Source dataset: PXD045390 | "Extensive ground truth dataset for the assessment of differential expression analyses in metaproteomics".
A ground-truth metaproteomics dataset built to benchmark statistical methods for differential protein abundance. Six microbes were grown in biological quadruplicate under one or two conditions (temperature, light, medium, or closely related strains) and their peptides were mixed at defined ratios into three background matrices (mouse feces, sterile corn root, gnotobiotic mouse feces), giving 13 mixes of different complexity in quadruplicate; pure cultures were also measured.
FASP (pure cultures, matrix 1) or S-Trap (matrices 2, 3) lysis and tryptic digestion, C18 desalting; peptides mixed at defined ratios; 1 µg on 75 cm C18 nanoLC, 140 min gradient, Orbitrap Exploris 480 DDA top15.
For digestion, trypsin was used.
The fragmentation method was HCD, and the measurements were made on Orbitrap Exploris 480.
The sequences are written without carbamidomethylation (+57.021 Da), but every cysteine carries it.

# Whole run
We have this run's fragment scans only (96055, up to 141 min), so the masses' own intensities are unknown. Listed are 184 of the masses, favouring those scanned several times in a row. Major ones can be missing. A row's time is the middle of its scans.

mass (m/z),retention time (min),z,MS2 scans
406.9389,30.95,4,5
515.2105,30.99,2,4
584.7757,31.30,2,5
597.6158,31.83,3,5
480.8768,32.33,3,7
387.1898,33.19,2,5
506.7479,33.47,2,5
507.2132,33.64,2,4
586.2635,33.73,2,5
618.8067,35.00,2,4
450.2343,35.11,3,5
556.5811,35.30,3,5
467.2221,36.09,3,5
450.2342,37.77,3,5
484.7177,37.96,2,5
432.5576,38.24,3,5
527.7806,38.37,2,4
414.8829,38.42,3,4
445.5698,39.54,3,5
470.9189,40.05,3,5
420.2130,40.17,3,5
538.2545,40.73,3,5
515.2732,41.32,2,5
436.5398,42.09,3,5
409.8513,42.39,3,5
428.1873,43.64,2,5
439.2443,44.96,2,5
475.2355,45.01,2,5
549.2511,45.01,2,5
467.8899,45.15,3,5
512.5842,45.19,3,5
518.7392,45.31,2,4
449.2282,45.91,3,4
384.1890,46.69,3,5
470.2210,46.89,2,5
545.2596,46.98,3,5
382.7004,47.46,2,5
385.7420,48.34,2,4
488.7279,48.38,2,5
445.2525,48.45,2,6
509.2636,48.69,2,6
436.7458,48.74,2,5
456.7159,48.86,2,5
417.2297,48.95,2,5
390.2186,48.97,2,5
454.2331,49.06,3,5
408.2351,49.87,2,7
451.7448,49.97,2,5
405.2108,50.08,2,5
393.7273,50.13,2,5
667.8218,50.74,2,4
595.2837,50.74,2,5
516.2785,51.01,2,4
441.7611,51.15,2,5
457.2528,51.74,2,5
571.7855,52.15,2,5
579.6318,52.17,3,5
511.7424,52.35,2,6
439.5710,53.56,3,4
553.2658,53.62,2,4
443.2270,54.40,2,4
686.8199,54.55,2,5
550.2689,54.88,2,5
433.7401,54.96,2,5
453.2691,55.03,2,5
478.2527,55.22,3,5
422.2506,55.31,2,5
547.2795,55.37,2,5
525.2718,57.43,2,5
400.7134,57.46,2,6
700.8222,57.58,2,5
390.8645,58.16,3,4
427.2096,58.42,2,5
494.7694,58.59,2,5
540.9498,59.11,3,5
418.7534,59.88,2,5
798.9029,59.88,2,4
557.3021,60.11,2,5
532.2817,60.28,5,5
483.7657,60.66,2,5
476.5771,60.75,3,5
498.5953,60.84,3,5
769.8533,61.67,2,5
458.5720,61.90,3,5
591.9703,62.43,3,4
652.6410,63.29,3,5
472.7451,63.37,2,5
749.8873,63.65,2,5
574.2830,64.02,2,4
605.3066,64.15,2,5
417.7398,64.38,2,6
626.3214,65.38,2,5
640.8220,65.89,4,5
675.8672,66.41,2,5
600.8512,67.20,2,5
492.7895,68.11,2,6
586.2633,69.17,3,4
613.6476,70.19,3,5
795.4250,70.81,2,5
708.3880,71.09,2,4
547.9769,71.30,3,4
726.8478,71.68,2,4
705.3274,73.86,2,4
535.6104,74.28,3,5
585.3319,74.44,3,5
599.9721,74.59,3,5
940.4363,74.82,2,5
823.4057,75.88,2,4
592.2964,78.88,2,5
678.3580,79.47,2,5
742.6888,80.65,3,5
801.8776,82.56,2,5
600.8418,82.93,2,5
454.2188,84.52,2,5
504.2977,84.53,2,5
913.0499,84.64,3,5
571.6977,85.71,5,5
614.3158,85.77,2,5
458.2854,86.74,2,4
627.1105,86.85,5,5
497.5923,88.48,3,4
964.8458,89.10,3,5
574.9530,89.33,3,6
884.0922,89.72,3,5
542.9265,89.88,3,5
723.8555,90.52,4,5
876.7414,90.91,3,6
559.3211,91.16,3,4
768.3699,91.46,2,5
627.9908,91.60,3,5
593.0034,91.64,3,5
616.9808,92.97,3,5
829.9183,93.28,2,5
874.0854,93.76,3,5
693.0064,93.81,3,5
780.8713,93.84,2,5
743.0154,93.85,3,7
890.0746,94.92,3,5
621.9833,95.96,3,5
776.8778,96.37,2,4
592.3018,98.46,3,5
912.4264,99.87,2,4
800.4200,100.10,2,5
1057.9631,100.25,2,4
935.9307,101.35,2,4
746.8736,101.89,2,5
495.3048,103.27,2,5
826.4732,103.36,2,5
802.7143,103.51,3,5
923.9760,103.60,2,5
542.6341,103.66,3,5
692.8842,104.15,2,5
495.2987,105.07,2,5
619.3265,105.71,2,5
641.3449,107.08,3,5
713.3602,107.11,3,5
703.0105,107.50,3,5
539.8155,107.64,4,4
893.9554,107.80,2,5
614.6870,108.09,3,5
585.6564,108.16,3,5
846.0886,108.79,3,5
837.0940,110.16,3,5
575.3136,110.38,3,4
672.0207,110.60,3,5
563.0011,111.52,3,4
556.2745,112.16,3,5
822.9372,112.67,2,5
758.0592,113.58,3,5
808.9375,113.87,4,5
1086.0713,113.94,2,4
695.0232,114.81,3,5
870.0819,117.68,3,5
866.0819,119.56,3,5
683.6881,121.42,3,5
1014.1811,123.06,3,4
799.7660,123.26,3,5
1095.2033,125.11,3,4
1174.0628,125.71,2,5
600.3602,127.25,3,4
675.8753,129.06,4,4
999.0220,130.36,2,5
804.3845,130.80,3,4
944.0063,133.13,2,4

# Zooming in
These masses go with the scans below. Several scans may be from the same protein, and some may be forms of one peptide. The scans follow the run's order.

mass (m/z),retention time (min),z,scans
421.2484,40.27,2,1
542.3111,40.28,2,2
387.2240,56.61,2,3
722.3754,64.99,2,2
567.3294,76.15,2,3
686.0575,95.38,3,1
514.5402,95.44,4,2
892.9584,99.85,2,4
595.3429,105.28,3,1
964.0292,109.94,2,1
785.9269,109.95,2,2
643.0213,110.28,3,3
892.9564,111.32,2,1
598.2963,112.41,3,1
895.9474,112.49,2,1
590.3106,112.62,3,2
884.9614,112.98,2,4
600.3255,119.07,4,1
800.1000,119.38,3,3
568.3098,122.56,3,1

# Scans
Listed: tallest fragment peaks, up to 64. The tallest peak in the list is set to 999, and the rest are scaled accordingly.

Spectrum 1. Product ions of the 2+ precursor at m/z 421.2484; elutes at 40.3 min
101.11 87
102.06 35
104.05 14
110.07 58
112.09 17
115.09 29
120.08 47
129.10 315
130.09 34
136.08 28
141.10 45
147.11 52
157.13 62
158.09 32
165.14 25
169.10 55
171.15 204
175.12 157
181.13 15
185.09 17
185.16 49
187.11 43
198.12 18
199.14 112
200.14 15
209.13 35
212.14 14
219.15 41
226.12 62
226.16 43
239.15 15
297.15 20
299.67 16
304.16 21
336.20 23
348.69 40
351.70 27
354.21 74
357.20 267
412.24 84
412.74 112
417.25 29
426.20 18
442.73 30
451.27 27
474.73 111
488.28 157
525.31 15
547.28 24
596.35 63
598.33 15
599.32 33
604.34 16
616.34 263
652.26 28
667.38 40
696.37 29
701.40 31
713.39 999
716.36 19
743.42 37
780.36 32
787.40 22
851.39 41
Best candidate: KPQALER
Match probability: 0.99
Explained peaks: 101.11 = a1 | 102.06 = imm(E) | 112.09 = imm(R-NH3) | 158.09 = y1-NH3 | 175.12 = y1 | 209.13 = b2-NH3 | 226.16 = b2 | 297.15 = internal-PQA | 299.67 = y5-H2O++ | 304.16 = y2 | 336.20 = b3-H2O | 348.69 = y6-NH3++ | 354.21 = b3 | 357.20 = y6++ | 412.24 = parent-H2O++ | 412.74 = parent-NH3++ | 417.25 = y3 | 488.28 = y4 | 598.33 = y5-H2O | 599.32 = y5-NH3 | 616.34 = y5 | 667.38 = b6 | 696.37 = y6-NH3 | 713.39 = y6

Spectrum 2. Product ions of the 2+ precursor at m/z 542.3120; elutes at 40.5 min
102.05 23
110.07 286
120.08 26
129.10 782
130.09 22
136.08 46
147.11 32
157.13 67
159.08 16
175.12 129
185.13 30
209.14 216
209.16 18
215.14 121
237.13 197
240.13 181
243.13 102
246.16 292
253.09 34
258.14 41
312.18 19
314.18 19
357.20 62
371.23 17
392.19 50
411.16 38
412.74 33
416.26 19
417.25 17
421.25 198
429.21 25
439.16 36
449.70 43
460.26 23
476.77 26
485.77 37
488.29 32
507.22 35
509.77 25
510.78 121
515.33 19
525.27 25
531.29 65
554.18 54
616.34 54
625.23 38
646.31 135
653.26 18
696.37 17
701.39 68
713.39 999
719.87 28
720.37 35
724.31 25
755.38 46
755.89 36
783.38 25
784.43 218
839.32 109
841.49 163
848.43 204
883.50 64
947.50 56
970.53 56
Compared with scan 1, the neutral mass is about 242.13 Da heavier. Shared peaks include that scan's y1, y3, y4, y5, y6 and y6++.
Best candidate: IEKPQALER
Match probability: 0.99
Explained peaks: 102.05 = imm(E) | 175.12 = y1 | 215.14 = a2 | 243.13 = b2 | 357.20 = y6++ | 371.23 = b3 | 412.74 = y7-NH3++ | 417.25 = y3 | 421.25 = y7++ | 476.77 = y8-H2O++ | 485.77 = y8++ | 488.29 = y4 | 616.34 = y5 | 696.37 = y6-NH3 | 713.39 = y6 | 841.49 = y7 | 970.53 = y8

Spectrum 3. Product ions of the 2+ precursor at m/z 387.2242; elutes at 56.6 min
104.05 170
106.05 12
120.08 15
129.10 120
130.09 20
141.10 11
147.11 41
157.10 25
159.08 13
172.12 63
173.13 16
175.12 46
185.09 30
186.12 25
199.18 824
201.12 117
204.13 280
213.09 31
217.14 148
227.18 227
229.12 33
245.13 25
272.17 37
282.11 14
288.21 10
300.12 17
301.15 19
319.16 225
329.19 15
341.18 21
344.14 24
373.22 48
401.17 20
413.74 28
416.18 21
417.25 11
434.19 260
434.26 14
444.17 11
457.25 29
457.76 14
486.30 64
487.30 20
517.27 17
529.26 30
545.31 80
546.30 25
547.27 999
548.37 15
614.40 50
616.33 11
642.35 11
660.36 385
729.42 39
Best candidate: LLIDDGK
Match probability: 0.99
Explained peaks: 129.10 = y1-H2O | 130.09 = y1-NH3 | 147.11 = y1 | 186.12 = y2-H2O | 199.18 = a2 | 201.12 = internal-ID-CO | 204.13 = y2 | 227.18 = b2 | 229.12 = internal-ID | 301.15 = y3-H2O | 319.16 = y3 | 344.14 = internal-IDD | 401.17 = internal-IDDG | 416.18 = y4-H2O | 434.19 = y4 | 529.26 = y5-H2O | 547.27 = y5 | 642.35 = y6-H2O | 660.36 = y6
Another precursor seems to contribute: MLSPDKLTPR, 3+, precursor 386.55. Ions: 175.12 = y1 | 245.13 = b2 | 272.17 = y2 | 373.22 = y3 | 486.30 = y4 | 614.40 = y5 | 729.42 = y6

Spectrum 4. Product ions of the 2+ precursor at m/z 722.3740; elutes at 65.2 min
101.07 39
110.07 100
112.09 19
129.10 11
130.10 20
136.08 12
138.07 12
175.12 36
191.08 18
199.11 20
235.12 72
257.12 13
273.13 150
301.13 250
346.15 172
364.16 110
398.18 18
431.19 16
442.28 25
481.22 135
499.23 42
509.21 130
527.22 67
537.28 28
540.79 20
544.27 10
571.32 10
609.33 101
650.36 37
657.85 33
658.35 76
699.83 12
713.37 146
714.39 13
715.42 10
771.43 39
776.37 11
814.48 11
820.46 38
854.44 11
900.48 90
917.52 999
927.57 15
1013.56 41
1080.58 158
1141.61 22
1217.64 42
Best candidate: EPHYPGIIYAQR
Match probability: 0.99
Explained peaks: 101.07 = imm(Q) | 110.07 = imm(H) | 112.09 = imm(R-NH3) | 136.08 = imm(Y) | 175.12 = y1 | 199.11 = a2 | 235.12 = internal-PH | 273.13 = internal-HY-CO | 301.13 = internal-HY | 346.15 = b3-H2O | 364.16 = b3 | 398.18 = internal-PHY | 499.23 = a4 | 509.21 = b4-H2O | 527.22 = b4 | 537.28 = y4 | 540.79 = y9++ | 609.33 = y10++ | 650.36 = y5 | 657.85 = y11++ | 713.37 = parent-H2O++ | 776.37 = b7-H2O | 820.46 = y7 | 917.52 = y8 | 1080.58 = y9 | 1217.64 = y10
Another precursor seems to contribute: SSQQLEISEPVAR, 2+, precursor 722.38. Ions: 431.19 = b4 | 442.28 = y4 | 544.27 = b5 | 571.32 = y5 | 658.35 = y6 | 771.43 = y7 | 900.48 = y8 | 1013.56 = y9

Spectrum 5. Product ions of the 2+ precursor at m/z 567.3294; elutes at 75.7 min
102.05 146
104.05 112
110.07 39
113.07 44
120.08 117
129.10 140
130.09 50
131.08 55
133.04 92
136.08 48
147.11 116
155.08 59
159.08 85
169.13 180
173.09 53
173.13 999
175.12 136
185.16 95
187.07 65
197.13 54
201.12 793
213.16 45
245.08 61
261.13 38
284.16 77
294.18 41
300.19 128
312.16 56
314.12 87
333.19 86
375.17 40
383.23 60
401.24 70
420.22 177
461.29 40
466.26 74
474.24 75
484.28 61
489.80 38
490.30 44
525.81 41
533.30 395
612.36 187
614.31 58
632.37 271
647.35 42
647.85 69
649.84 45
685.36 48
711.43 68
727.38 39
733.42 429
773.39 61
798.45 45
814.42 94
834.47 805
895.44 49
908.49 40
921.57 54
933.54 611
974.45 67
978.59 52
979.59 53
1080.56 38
Best candidate: SIVTTVISGTR
Match probability: 0.99
Explained peaks: 131.08 = internal-GT-CO | 159.08 = internal-GT | 173.13 = a2 | 175.12 = y1 | 185.16 = internal-IV-CO | 201.12 = b2 | 213.16 = internal-IV | 300.19 = b3 | 333.19 = y3 | 383.23 = b4-H2O | 401.24 = b4 | 420.22 = y4 | 484.28 = b5-H2O | 533.30 = y5 | 632.37 = y6 | 733.42 = y7 | 834.47 = y8 | 933.54 = y9
Another precursor seems to contribute: IM(+15.99)NVIGEPVDEAGPLVTAHKR, 4+, precursor 566.30. Ions: 261.13 = b2 | 375.17 = b3 | 474.24 = b4 | 612.36 = y5 | 711.43 = y6 | 773.39 = b7 | 921.57 = y8 | 978.59 = y9

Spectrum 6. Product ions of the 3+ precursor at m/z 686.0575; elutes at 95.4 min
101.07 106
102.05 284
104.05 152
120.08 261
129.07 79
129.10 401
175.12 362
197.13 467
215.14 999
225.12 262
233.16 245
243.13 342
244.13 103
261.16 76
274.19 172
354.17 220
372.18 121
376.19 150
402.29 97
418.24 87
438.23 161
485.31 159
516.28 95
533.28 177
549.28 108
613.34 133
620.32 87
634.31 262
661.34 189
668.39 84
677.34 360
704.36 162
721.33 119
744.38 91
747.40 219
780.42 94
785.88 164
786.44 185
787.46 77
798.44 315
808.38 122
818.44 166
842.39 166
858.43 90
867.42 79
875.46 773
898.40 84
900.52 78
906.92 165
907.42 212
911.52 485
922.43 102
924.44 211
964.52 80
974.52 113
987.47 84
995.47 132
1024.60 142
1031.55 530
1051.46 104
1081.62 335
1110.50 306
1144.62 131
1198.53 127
Best candidate: KGVSLPDTLLGVGALTDKDR isolated at M+1
Match probability: 0.99
Explained peaks: 175.12 = y1 | 244.13 = internal-GVS | 418.24 = y3 | 438.23 = y8++ | 485.31 = b5 | 516.28 = y10++ | 634.31 = y5 | 747.40 = y6 | 780.42 = b8-H2O | 798.44 = b8 | 818.44 = y7 | 858.43 = y8-NH3 | 875.46 = y8 | 911.52 = b9 | 974.52 = y9 | 1024.60 = b10 | 1031.55 = y10 | 1081.62 = b11 | 1144.62 = y11

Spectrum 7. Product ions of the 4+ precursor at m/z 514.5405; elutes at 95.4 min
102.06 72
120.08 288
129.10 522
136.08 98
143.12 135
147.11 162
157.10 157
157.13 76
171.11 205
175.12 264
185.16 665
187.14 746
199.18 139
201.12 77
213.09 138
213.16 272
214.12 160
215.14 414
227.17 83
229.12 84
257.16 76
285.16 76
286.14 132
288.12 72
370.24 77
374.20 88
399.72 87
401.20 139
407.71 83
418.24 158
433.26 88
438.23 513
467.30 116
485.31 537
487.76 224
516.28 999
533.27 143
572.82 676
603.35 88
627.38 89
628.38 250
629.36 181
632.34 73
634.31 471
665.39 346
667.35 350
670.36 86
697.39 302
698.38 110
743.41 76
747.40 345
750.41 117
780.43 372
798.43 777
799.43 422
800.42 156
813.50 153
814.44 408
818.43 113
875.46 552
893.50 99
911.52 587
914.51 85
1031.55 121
Best candidate: KGVSLPDTLLGVGALTDKDR
Match probability: 0.99
Explained peaks: 129.10 = internal-GV-CO | 143.12 = internal-LG-CO | 157.10 = internal-GV | 171.11 = internal-LG | 175.12 = y1 | 187.14 = internal-TL-CO | 199.18 = internal-LL-CO | 201.12 = internal-SL | 213.09 = internal-PD | 214.12 = internal-GVG | 215.14 = internal-TL | 227.17 = internal-LL | 285.16 = internal-GVGA | 374.20 = y6++ | 399.72 = b8++ | 401.20 = y7-NH3++ | 418.24 = y3 | 438.23 = y8++ | 467.30 = b5-H2O | 485.31 = b5 | 487.76 = y9++ | 516.28 = y10++ | 533.27 = y4 | 572.82 = y11++ | 629.36 = y12++ | 634.31 = y5 | 697.39 = b7 | 747.40 = y6 | 780.43 = b8-H2O | 798.43 = b8 | 800.42 = y7-H2O | 818.43 = y7 | 875.46 = y8 | 893.50 = b9-H2O | 911.52 = b9 | 1031.55 = y10

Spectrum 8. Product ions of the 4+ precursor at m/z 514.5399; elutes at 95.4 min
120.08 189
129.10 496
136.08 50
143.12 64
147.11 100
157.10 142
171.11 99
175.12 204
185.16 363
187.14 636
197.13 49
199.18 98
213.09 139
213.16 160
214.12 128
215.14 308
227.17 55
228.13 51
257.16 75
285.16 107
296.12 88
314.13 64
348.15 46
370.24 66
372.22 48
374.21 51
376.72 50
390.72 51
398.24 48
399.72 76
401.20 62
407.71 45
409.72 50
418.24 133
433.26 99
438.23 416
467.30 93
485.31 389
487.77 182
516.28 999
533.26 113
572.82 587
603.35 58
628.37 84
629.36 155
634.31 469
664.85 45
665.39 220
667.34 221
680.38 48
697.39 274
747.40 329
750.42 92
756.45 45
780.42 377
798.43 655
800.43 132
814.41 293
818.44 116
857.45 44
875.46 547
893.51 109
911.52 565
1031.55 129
The same precursor as scan 7 and at about the same time. The peaks in common include scan 7's y7, y8, y8++, y9++, y10, y10++, y11++ and y12++.
Best candidate: KGVSLPDTLLGVGALTDKDR
Match probability: 0.99
Explained peaks: 129.10 = internal-GV-CO | 143.12 = internal-LG-CO | 157.10 = internal-GV | 171.11 = internal-LG | 175.12 = y1 | 187.14 = internal-TL-CO | 197.13 = internal-TL-H2O | 199.18 = internal-LL-CO | 213.09 = internal-PD | 214.12 = internal-GVG | 215.14 = internal-TL | 227.17 = internal-LL | 228.13 = internal-VGA | 285.16 = internal-GVGA | 296.12 = internal-PDT-H2O | 314.13 = internal-PDT | 372.22 = b4 | 374.21 = y6++ | 390.72 = b8-H2O++ | 399.72 = b8++ | 401.20 = y7-NH3++ | 409.72 = y7++ | 418.24 = y3 | 438.23 = y8++ | 467.30 = b5-H2O | 485.31 = b5 | 487.77 = y9++ | 516.28 = y10++ | 533.26 = y4 | 572.82 = y11++ | 629.36 = y12++ | 634.31 = y5 | 697.39 = b7 | 747.40 = y6 | 780.42 = b8-H2O | 798.43 = b8 | 800.43 = y7-H2O | 818.44 = y7 | 857.45 = y8-H2O | 875.46 = y8 | 893.51 = b9-H2O | 911.52 = b9 | 1031.55 = y10

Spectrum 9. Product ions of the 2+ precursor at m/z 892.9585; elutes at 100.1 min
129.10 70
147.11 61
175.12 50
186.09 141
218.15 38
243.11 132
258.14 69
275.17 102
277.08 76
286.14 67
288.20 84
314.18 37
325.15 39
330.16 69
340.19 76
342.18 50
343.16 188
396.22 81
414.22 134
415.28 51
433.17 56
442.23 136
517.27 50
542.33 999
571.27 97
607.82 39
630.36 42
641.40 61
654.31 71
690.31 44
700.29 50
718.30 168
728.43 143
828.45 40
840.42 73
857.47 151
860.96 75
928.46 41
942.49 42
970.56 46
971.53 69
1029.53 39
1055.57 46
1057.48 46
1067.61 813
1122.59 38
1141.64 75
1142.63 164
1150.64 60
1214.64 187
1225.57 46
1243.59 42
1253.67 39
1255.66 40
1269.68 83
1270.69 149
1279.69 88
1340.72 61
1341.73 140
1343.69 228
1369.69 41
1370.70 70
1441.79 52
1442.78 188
Best candidate: GDLGVEM(+15.99)PLESVPGIQK
Match probability: 0.99
Explained peaks: 129.10 = y1-H2O | 147.11 = y1 | 258.14 = a3 | 275.17 = y2 | 277.08 = internal-EM(+15.99) | 286.14 = b3 | 325.15 = b4-H2O | 330.16 = internal-LES | 340.19 = internal-PLE | 343.16 = b4 | 396.22 = internal-PGIQ | 433.17 = internal-GVEM(+15.99) | 442.23 = b5 | 542.33 = y5 | 571.27 = b6 | 607.82 = y11++ | 641.40 = y6 | 654.31 = b7-CH4SO | 690.31 = a7 | 700.29 = b7-H2O | 718.30 = b7 | 728.43 = y7 | 857.47 = y8 | 860.96 = parent-CH4SO++ | 970.56 = y9 | 1057.48 = b10 | 1067.61 = y10 | 1150.64 = y11-CH4SO | 1214.64 = y11 | 1225.57 = b12-H2O | 1243.59 = b12 | 1279.69 = y12-CH4SO | 1343.69 = y12
Another precursor seems to contribute: NAGVTAQGLNQVINDIR, 2+, precursor 891.98. Ions: 175.12 = y1 | 186.09 = b2 | 243.11 = b3 | 288.20 = y2 | 342.18 = b4 | 517.27 = y4 | 971.53 = y8 | 1141.64 = y10 | 1269.68 = y11

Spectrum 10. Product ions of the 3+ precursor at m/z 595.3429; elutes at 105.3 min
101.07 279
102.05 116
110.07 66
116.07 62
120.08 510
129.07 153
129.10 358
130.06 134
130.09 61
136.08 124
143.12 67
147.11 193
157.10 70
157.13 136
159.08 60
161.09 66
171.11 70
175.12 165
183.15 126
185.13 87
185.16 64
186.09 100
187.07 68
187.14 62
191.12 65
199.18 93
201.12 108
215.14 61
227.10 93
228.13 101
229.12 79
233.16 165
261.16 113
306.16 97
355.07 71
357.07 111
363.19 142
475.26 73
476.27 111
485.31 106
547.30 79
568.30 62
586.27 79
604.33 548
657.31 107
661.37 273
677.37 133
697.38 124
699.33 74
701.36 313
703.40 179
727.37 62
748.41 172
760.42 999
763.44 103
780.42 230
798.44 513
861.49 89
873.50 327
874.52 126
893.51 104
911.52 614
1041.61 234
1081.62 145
Compared with scan 8, the neutral mass is about 271.12 Da lighter. Shared peaks include that scan's b5, b7, b8 and b9. Moved by the same mass: that scan's y3 to 147.11 (y1 here), y5 to 363.19 (y3 here), y6 to 476.27 (y4 here), y7 to 547.30 (y5 here), y8 to 604.33 (y6 here).
Best candidate: KGVSLPDTLLGVGALTDK
Match probability: 0.99
Explained peaks: 101.07 = internal-GA-CO | 129.07 = internal-GA | 129.10 = y1-H2O | 130.09 = y1-NH3 | 143.12 = internal-LG-CO | 147.11 = y1 | 157.10 = internal-GV | 157.13 = internal-AL-CO | 171.11 = internal-LG | 185.13 = internal-AL | 187.14 = internal-TL-CO | 201.12 = internal-SL | 215.14 = internal-TL | 228.13 = internal-VGA | 363.19 = y3 | 476.27 = y4 | 485.31 = b5 | 547.30 = y5 | 604.33 = y6 | 697.38 = b7 | 703.40 = y7 | 760.42 = y8 | 780.42 = b8-H2O | 798.44 = b8 | 873.50 = y9 | 893.51 = b9-H2O | 911.52 = b9 | 1081.62 = b11

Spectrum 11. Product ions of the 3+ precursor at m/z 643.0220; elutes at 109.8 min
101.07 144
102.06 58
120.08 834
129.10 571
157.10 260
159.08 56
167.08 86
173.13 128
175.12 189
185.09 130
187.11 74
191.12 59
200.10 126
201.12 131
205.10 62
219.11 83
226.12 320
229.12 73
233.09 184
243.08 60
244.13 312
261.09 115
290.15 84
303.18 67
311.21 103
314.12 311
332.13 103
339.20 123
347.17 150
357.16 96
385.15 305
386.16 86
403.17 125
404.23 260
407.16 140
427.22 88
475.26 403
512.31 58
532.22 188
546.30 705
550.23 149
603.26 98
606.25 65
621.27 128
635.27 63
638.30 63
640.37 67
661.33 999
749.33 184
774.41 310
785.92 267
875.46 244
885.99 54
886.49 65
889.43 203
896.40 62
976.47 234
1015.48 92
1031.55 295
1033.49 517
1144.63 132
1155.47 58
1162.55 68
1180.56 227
Relative to scan 8, the neutral mass is about 128.09 Da lighter. The peaks in common include that scan's y1, y8 and y10.
Best candidate: GVSLPDTLLGVGALTDKDR
Match probability: 0.90
Explained peaks: 129.10 = a2 | 157.10 = b2 | 175.12 = y1 | 226.12 = b3-H2O | 244.13 = b3 | 339.20 = b4-H2O | 427.22 = internal-LPDT | 785.92 = y15++ | 875.46 = y8 | 885.99 = y17++ | 886.49 = y17++ isotope | 1031.55 = y10 | 1144.63 = y11
Another precursor seems to contribute: EMAAFAQFGSDLDAATQR, 3+, precursor 643.63. Ions: 261.09 = b2 | 303.18 = y2 | 332.13 = b3 | 403.17 = b4 | 404.23 = y3 | 475.26 = y4 | 546.30 = y5 | 550.23 = b5 | 621.27 = b6 | 661.33 = y6 | 749.33 = b7 | 774.41 = y7 | 889.43 = y8 | 896.40 = b8 | 976.47 = y9 | 1033.49 = y10 | 1155.47 = b11 | 1180.56 = y11

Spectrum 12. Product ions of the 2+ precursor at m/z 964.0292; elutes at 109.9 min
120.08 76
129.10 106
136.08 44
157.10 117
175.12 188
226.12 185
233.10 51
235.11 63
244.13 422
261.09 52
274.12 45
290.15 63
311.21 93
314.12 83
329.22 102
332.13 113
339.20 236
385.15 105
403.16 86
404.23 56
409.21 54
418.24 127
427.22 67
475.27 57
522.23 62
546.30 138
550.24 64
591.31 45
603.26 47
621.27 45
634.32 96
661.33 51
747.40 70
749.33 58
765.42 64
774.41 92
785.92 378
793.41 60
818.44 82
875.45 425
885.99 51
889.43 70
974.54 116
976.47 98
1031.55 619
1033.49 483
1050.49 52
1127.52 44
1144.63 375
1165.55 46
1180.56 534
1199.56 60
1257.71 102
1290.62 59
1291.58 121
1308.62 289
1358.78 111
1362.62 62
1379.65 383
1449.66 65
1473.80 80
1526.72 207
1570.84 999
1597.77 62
The same neutral mass as scan 11, at another charge and at about the same time. The peaks in common include that scan's b2, b3, y1, y8, y10, y11, y15++ and y17++.
Best candidate: GVSLPDTLLGVGALTDKDR
Match probability: 0.99
Explained peaks: 129.10 = a2 | 157.10 = b2 | 175.12 = y1 | 226.12 = b3-H2O | 244.13 = b3 | 290.15 = y2 | 339.20 = b4-H2O | 418.24 = y3 | 427.22 = internal-LPDT | 634.32 = y5 | 747.40 = y6 | 765.42 = b8-H2O | 785.92 = y15++ | 818.44 = y7 | 875.45 = y8 | 885.99 = y17++ | 974.54 = y9 | 1031.55 = y10 | 1144.63 = y11 | 1257.71 = y12 | 1358.78 = y13 | 1473.80 = y14 | 1570.84 = y15
Another precursor seems to contribute: EMAAFAQFGSDLDAATQR, 2+, precursor 964.94. Ions: 261.09 = b2 | 332.13 = b3 | 403.16 = b4 | 404.23 = y3 | 475.27 = y4 | 546.30 = y5 | 621.27 = b6 | 661.33 = y6 | 749.33 = b7 | 774.41 = y7 | 889.43 = y8 | 976.47 = y9 | 1033.49 = y10 | 1180.56 = y11 | 1308.62 = y12 | 1379.65 = y13 | 1526.72 = y14

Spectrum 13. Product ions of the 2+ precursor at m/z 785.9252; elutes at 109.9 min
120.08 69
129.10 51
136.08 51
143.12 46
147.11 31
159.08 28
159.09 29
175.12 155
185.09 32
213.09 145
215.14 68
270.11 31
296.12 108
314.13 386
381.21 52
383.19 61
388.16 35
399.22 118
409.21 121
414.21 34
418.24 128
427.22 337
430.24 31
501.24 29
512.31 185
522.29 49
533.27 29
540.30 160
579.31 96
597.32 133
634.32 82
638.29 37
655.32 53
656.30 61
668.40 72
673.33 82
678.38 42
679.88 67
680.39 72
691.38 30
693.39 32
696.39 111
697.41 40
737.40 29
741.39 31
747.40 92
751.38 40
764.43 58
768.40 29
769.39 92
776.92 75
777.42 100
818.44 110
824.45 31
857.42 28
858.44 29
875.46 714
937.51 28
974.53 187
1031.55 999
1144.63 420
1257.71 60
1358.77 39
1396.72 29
Compared with scan 12, the neutral mass is about 356.21 Da lighter. The peaks in common include that scan's y6, y7, y8, y9, y10, y11, y12 and y13.
Best candidate: PDTLLGVGALTDKDR
Match probability: 0.99
Explained peaks: 175.12 = y1 | 185.09 = a2 | 213.09 = b2 | 215.14 = internal-TL | 296.12 = b3-H2O | 314.13 = b3 | 399.22 = a4 | 409.21 = b4-H2O | 418.24 = y3 | 427.22 = b4 | 512.31 = a5 | 522.29 = b5-H2O | 533.27 = y4 | 540.30 = b5 | 579.31 = b6-H2O | 597.32 = b6 | 634.32 = y5 | 668.40 = a7 | 678.38 = b7-H2O | 679.88 = y13++ | 680.39 = y13++ isotope | 696.39 = b7 | 737.40 = y14++ | 747.40 = y6 | 776.92 = parent-H2O++ | 777.42 = parent-H2O++ isotope | 818.44 = y7 | 824.45 = b9 | 858.44 = y8-NH3 | 875.46 = y8 | 974.53 = y9 | 1031.55 = y10 | 1144.63 = y11 | 1257.71 = y12 | 1358.77 = y13 | 1396.72 = b14

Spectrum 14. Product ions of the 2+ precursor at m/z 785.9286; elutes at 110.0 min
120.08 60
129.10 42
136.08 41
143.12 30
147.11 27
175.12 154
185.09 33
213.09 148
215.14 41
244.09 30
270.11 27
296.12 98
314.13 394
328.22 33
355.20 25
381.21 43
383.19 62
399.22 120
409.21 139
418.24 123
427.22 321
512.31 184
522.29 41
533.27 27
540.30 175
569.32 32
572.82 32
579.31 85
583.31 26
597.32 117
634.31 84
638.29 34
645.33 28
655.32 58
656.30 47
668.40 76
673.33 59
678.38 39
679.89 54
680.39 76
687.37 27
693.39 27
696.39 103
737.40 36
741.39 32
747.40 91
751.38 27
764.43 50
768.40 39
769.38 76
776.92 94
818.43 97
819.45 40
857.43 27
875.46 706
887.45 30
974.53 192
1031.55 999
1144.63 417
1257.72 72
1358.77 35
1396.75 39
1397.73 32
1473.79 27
Same precursor as scan 13 and at about the same time. Shared peaks include scan 13's y8, y9, y10, y11, y12, y13, y13++ and y14++.
Best candidate: PDTLLGVGALTDKDR
Match probability: 0.99
Explained peaks: 175.12 = y1 | 185.09 = a2 | 213.09 = b2 | 215.14 = internal-TL | 296.12 = b3-H2O | 314.13 = b3 | 328.22 = internal-TLL | 399.22 = a4 | 409.21 = b4-H2O | 418.24 = y3 | 427.22 = b4 | 512.31 = a5 | 522.29 = b5-H2O | 533.27 = y4 | 540.30 = b5 | 572.82 = y11++ | 579.31 = b6-H2O | 597.32 = b6 | 634.31 = y5 | 668.40 = a7 | 678.38 = b7-H2O | 679.89 = y13++ | 680.39 = y13++ isotope | 696.39 = b7 | 737.40 = y14++ | 747.40 = y6 | 776.92 = parent-H2O++ | 818.43 = y7 | 875.46 = y8 | 974.53 = y9 | 1031.55 = y10 | 1144.63 = y11 | 1257.72 = y12 | 1358.77 = y13 | 1473.79 = y14

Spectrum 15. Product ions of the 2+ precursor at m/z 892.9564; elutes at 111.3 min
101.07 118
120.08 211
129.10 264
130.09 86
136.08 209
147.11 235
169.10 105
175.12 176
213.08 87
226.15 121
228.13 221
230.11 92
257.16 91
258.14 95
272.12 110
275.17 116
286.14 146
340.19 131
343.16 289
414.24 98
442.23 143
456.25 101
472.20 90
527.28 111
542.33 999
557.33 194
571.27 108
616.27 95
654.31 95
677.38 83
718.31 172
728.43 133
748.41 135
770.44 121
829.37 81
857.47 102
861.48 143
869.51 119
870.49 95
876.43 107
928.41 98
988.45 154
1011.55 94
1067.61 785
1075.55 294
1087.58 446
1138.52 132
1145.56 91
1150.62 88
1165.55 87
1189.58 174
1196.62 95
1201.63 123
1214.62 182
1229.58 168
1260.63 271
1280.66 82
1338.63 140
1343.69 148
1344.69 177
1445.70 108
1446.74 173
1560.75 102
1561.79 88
The same precursor as scan 9, but 11 min later. Recurring here: scan 9's b7, y1, y2, y5, y7, y8, y10 and y12.
Best candidate: GDLGVEM(+15.99)PLESVPGIQK
Match probability: 0.99
Explained peaks: 101.07 = imm(Q) | 129.10 = y1-H2O | 130.09 = y1-NH3 | 147.11 = y1 | 257.16 = y2-H2O | 258.14 = a3 | 275.17 = y2 | 286.14 = b3 | 343.16 = b4 | 442.23 = b5 | 542.33 = y5 | 571.27 = b6 | 654.31 = b7-CH4SO | 718.31 = b7 | 728.43 = y7 | 857.47 = y8 | 1067.61 = y10 | 1196.62 = y11-H2O | 1343.69 = y12 | 1344.69 = y12 isotope

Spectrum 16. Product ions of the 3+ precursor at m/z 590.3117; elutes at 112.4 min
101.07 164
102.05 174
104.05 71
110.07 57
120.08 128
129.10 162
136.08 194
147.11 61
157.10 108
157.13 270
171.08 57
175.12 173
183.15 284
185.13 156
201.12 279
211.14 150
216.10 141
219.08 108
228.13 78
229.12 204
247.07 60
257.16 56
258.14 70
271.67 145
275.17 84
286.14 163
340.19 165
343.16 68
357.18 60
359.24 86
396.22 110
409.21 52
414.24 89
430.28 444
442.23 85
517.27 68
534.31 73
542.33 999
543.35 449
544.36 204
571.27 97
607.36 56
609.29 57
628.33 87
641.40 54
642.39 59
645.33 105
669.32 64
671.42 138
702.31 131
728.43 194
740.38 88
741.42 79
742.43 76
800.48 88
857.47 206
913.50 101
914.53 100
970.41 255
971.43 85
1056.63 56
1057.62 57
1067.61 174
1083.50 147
Against scan 15, this peptide measures about 15.98 Da lighter. Recurring here: that scan's b5, b6, y1, y2, y5, y7, y8 and y10. Moved by the same mass: that scan's b7 to 702.31.
Best candidate: GDLGVEMPLESVPGIQK
Match probability: 0.99
Explained peaks: 101.07 = imm(Q) | 102.05 = imm(E) | 104.05 = imm(M) | 129.10 = y1-H2O | 147.11 = y1 | 257.16 = y2-H2O | 258.14 = a3 | 271.67 = y5++ | 275.17 = y2 | 286.14 = b3 | 340.19 = internal-PLE | 343.16 = b4 | 396.22 = internal-PGIQ | 414.24 = a5 | 442.23 = b5 | 534.31 = y10++ | 542.33 = y5 | 571.27 = b6 | 641.40 = y6 | 702.31 = b7 | 728.43 = y7 | 857.47 = y8 | 1067.61 = y10
Another precursor seems to contribute: ALSQVELLNQQIAALR, 3+, precursor 589.68. Ions: 175.12 = y1 | 185.13 = b2 | 359.24 = y3 | 430.28 = y4 | 628.33 = b6 | 671.42 = y6

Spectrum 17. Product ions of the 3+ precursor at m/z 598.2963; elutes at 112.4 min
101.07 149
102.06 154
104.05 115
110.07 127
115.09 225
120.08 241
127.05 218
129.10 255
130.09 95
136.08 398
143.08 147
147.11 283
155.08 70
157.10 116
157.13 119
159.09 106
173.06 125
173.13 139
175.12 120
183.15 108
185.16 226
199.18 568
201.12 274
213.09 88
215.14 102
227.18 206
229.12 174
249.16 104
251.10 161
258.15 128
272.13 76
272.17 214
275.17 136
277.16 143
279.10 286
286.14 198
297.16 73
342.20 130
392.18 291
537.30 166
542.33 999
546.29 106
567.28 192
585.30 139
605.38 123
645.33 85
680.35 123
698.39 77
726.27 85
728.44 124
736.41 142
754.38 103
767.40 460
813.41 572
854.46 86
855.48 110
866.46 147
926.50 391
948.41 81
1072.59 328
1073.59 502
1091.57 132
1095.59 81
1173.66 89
Best candidate: GDLGVEMPLESVPGIQK with an aluminium ion in place of three protons (+23.958 Da); the site is not settled
Match probability: 0.40
Close rivals: something else, 0.60
Explained peaks: 101.07 = imm(Q) | 102.06 = imm(E) | 104.05 = imm(M) | 129.10 = y1-H2O | 130.09 = y1-NH3 | 147.11 = y1 | 173.06 = b2 | 258.15 = a3 | 275.17 = y2 | 286.14 = b3 | 542.33 = y5 | 546.29 = y10++ | 728.44 = y7 | 754.38 = y14++ | 1091.57 = y10

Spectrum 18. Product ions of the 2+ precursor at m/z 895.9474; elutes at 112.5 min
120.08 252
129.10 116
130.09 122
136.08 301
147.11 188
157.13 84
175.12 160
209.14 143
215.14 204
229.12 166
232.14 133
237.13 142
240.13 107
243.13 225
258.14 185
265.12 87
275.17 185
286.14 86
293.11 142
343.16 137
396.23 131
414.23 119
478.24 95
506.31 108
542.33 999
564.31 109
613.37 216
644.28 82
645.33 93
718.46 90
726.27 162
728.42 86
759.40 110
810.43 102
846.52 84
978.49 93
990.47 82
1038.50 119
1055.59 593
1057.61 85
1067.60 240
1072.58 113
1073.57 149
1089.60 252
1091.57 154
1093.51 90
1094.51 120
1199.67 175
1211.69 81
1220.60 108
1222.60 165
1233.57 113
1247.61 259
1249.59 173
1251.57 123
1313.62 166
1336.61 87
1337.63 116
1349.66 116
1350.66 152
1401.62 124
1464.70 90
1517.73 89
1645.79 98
Relative to scan 16, the neutral mass is about 21.97 Da heavier. Recurring here: scan 16's b3, b4, y1, y2, y5 and y7. Shifted by that mass: scan 16's y10 to 1089.60.
Best candidate: GDLGVEMPLESVPGIQK + a sodium ion in place of a proton (+21.982 Da) (site open)
Match probability: 0.90
Explained peaks: 129.10 = y1-H2O | 130.09 = y1-NH3 | 147.11 = y1 | 258.14 = a3 | 275.17 = y2 | 286.14 = b3 | 343.16 = b4 | 396.23 = internal-PGIQ | 542.33 = y5 | 728.42 = y7 | 1072.58 = y10-NH3 | 1089.60 = y10 | 1249.59 = b12 | 1349.66 = y12 | 1350.66 = y12 isotope

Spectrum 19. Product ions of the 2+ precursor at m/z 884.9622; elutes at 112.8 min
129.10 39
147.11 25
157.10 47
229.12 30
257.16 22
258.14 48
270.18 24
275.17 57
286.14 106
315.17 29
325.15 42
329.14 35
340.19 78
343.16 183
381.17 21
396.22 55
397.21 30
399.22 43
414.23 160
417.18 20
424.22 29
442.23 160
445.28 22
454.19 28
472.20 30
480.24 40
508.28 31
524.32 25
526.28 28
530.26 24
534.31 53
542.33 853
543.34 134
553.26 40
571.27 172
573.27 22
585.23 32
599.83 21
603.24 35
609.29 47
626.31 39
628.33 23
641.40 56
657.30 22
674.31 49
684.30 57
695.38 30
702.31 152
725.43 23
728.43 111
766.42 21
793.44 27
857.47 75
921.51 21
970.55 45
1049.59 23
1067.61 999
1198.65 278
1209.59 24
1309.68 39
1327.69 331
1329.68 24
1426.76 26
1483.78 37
Same neutral mass as scan 16, in a different charge state and at about the same time. Shared peaks include scan 16's y1, y2, y5, y6, y7, y8, y10 and y10++.
Best candidate: GDLGVEMPLESVPGIQK
Match probability: 0.99
Explained peaks: 129.10 = y1-H2O | 147.11 = y1 | 157.10 = internal-GV | 229.12 = internal-DL | 257.16 = y2-H2O | 258.14 = a3 | 270.18 = internal-LGV | 275.17 = y2 | 286.14 = b3 | 315.17 = a4 | 325.15 = b4-H2O | 340.19 = internal-PLE | 343.16 = b4 | 396.22 = internal-PGIQ | 399.22 = internal-LGVE | 414.23 = a5 | 417.18 = internal-GVEM | 424.22 = b5-H2O | 442.23 = b5 | 445.28 = y4 | 526.28 = internal-PLESV | 534.31 = y10++ | 542.33 = y5 | 553.26 = b6-H2O | 571.27 = b6 | 599.83 = y11++ | 641.40 = y6 | 674.31 = a7 | 684.30 = b7-H2O | 702.31 = b7 | 728.43 = y7 | 857.47 = y8 | 970.55 = y9 | 1049.59 = y10-H2O | 1067.61 = y10 | 1198.65 = y11 | 1209.59 = b12-H2O | 1309.68 = y12-H2O | 1327.69 = y12 | 1426.76 = y13 | 1483.78 = y14

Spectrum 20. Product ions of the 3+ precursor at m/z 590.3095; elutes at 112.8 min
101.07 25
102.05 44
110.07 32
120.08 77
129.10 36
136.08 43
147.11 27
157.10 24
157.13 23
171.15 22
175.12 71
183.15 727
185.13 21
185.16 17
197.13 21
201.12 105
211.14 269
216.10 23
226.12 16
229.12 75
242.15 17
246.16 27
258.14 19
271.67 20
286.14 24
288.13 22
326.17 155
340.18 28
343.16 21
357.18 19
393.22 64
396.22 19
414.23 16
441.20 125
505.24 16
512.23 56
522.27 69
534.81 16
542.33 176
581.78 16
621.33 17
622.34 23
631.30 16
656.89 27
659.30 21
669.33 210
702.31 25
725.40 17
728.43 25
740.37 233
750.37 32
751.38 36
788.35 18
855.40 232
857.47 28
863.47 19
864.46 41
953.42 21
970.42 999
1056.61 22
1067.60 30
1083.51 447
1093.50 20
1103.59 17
The same neutral mass as scan 19, in a different charge state and at about the same time. The peaks in common include that scan's b3, b4, b7, y1, y5, y7, y8 and y10.
Best candidate: GDLGVEMPLESVPGIQK
Match probability: 0.90
Explained peaks: 101.07 = imm(Q) | 102.05 = imm(E) | 129.10 = y1-H2O | 147.11 = y1 | 258.14 = a3 | 271.67 = y5++ | 286.14 = b3 | 343.16 = b4 | 542.33 = y5 | 702.31 = b7 | 728.43 = y7 | 857.47 = y8 | 1067.60 = y10

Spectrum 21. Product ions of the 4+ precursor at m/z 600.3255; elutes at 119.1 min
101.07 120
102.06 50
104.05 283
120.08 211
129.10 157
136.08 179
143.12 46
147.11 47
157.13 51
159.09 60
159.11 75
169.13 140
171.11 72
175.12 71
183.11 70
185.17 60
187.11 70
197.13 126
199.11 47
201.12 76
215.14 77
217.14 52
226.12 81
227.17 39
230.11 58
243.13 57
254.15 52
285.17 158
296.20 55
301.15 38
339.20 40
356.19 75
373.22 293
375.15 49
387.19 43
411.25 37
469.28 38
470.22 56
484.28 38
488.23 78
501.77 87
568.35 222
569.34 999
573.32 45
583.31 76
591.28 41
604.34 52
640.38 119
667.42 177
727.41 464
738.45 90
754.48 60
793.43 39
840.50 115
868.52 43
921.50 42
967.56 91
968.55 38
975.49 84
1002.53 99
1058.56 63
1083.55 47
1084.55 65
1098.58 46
Best candidate: SGKPVVVATQMLESMISAPVPTR
Match probability: 0.99
Explained peaks: 101.07 = imm(Q) | 102.06 = imm(E) | 104.05 = imm(M) | 143.12 = internal-VA-CO | 169.13 = internal-PV-CO | 171.11 = internal-VA | 175.12 = y1 | 183.11 = internal-IS-H2O | 197.13 = internal-PV | 199.11 = internal-PT | 201.12 = internal-IS | 215.14 = internal-LE-CO | 230.11 = internal-TQ | 243.13 = internal-LE | 285.17 = y5++ | 296.20 = internal-PVV | 356.19 = y3-NH3 | 373.22 = y3 | 411.25 = b9-H2O++ | 469.28 = b5 | 484.28 = b10++ | 568.35 = b6 | 569.34 = y5 | 640.38 = y6 | 667.42 = b7 | 727.41 = y7 | 738.45 = b8 | 840.50 = y8 | 967.56 = b10 | 1058.56 = y10 | 1098.58 = b11

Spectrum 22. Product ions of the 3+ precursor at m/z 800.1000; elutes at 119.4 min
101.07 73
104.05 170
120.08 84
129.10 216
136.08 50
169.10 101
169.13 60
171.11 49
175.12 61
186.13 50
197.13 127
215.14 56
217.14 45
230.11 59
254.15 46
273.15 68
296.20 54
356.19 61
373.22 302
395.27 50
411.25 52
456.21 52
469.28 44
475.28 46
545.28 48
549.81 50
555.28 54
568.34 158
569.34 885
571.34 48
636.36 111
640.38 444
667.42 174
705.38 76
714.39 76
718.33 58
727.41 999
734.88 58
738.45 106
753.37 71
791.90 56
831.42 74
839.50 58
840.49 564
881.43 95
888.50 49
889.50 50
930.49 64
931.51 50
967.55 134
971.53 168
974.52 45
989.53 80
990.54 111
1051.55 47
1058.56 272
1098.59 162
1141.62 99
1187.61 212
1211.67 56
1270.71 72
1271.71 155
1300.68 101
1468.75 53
Same neutral mass as scan 21, at another charge and at about the same time. Shared peaks include scan 21's b11, y1, y3, y5, y6, y7, y8 and y10.
Best candidate: SGKPVVVATQMLESMISAPVPTR
Match probability: 0.99
Explained peaks: 101.07 = imm(Q) | 104.05 = imm(M) | 169.10 = internal-AP | 169.13 = internal-PV-CO | 171.11 = internal-VA | 175.12 = y1 | 186.13 = internal-GK | 197.13 = internal-PV | 230.11 = internal-TQ | 273.15 = b3 | 296.20 = internal-PVV | 356.19 = y3-NH3 | 373.22 = y3 | 395.27 = internal-PVVV | 411.25 = b9-H2O++ | 469.28 = b5 | 475.28 = b10-H2O++ | 549.81 = b11++ | 568.34 = b6 | 569.34 = y5 | 640.38 = y6 | 667.42 = b7 | 705.38 = b14-H2O++ | 727.41 = y7 | 738.45 = b8 | 839.50 = b9 | 840.49 = y8 | 967.55 = b10 | 971.53 = y9 | 1058.56 = y10 | 1098.59 = b11 | 1187.61 = y11 | 1211.67 = b12 | 1300.68 = y12

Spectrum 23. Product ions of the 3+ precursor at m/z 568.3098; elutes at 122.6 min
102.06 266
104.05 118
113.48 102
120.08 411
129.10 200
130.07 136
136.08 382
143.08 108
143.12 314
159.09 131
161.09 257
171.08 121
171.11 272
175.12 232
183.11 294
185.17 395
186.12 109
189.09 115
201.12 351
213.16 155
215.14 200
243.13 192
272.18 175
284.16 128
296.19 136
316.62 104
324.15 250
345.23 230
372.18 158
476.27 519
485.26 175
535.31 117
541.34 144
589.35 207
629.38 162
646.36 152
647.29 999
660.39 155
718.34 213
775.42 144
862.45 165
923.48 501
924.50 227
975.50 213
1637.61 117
Best candidate: IEEIIELSDALMVAR isolated at M+1
Match probability: 0.99
Explained peaks: 102.06 = imm(E) | 104.05 = imm(M) | 175.12 = y1 | 215.14 = a2 | 243.13 = b2 | 345.23 = y3 | 372.18 = b3 | 476.27 = y4 | 485.26 = b4 | 589.35 = y5 | 660.39 = y6 | 775.42 = y7 | 862.45 = y8

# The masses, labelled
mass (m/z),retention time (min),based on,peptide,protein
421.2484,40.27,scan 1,KPQALER,ttuE
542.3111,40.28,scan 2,IEKPQALER,ttuE
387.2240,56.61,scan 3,LLIDDGK,ttuE
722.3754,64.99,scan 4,EPHYPGIIYAQR,ttuE
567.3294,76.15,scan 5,SIVTTVISGTR,ttuE
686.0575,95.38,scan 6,KGVSLPDTLLGVGALTDKDR isolated at M+1,ttuE
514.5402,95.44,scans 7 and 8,KGVSLPDTLLGVGALTDKDR,ttuE
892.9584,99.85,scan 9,GDLGVEM(+15.99)PLESVPGIQK,ttuE
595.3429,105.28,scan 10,KGVSLPDTLLGVGALTDK,ttuE
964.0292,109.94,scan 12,GVSLPDTLLGVGALTDKDR,ttuE
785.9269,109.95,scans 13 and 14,PDTLLGVGALTDKDR,ttuE
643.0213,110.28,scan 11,GVSLPDTLLGVGALTDKDR,ttuE
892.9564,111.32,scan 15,GDLGVEM(+15.99)PLESVPGIQK,ttuE
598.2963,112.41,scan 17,"GDLGVEMPLESVPGIQK and an aluminium ion in place of three protons (+23.958 Da), position not fixed by the fragments (only a guess)","ttuE, if the peptide is right"
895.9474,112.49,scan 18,GDLGVEMPLESVPGIQK with a sodium ion in place of a proton (+21.982 Da); the site is not settled,ttuE
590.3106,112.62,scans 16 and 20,GDLGVEMPLESVPGIQK,ttuE
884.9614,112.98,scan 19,GDLGVEMPLESVPGIQK,ttuE
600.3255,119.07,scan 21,SGKPVVVATQMLESMISAPVPTR,ttuE
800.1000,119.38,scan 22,SGKPVVVATQMLESMISAPVPTR,ttuE
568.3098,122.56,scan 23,IEEIIELSDALMVAR isolated at M+1,ttuE

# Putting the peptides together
- Scans 1, 2, 3, 4, 5, 6, 7, 8, 9, 10, 11, 12, 13, 14, 15, 16, 18, 19, 20, 21, 22 and 23: 12 peptides of Pyruvate kinase (ttuE, Q1MBY2, Rhizobium johnstonii). These scans cover residues 124-130, 142-152, 157-176, 219-259, 268-290 and 336-347 of its 479 residues. Scan 17 may belong here too.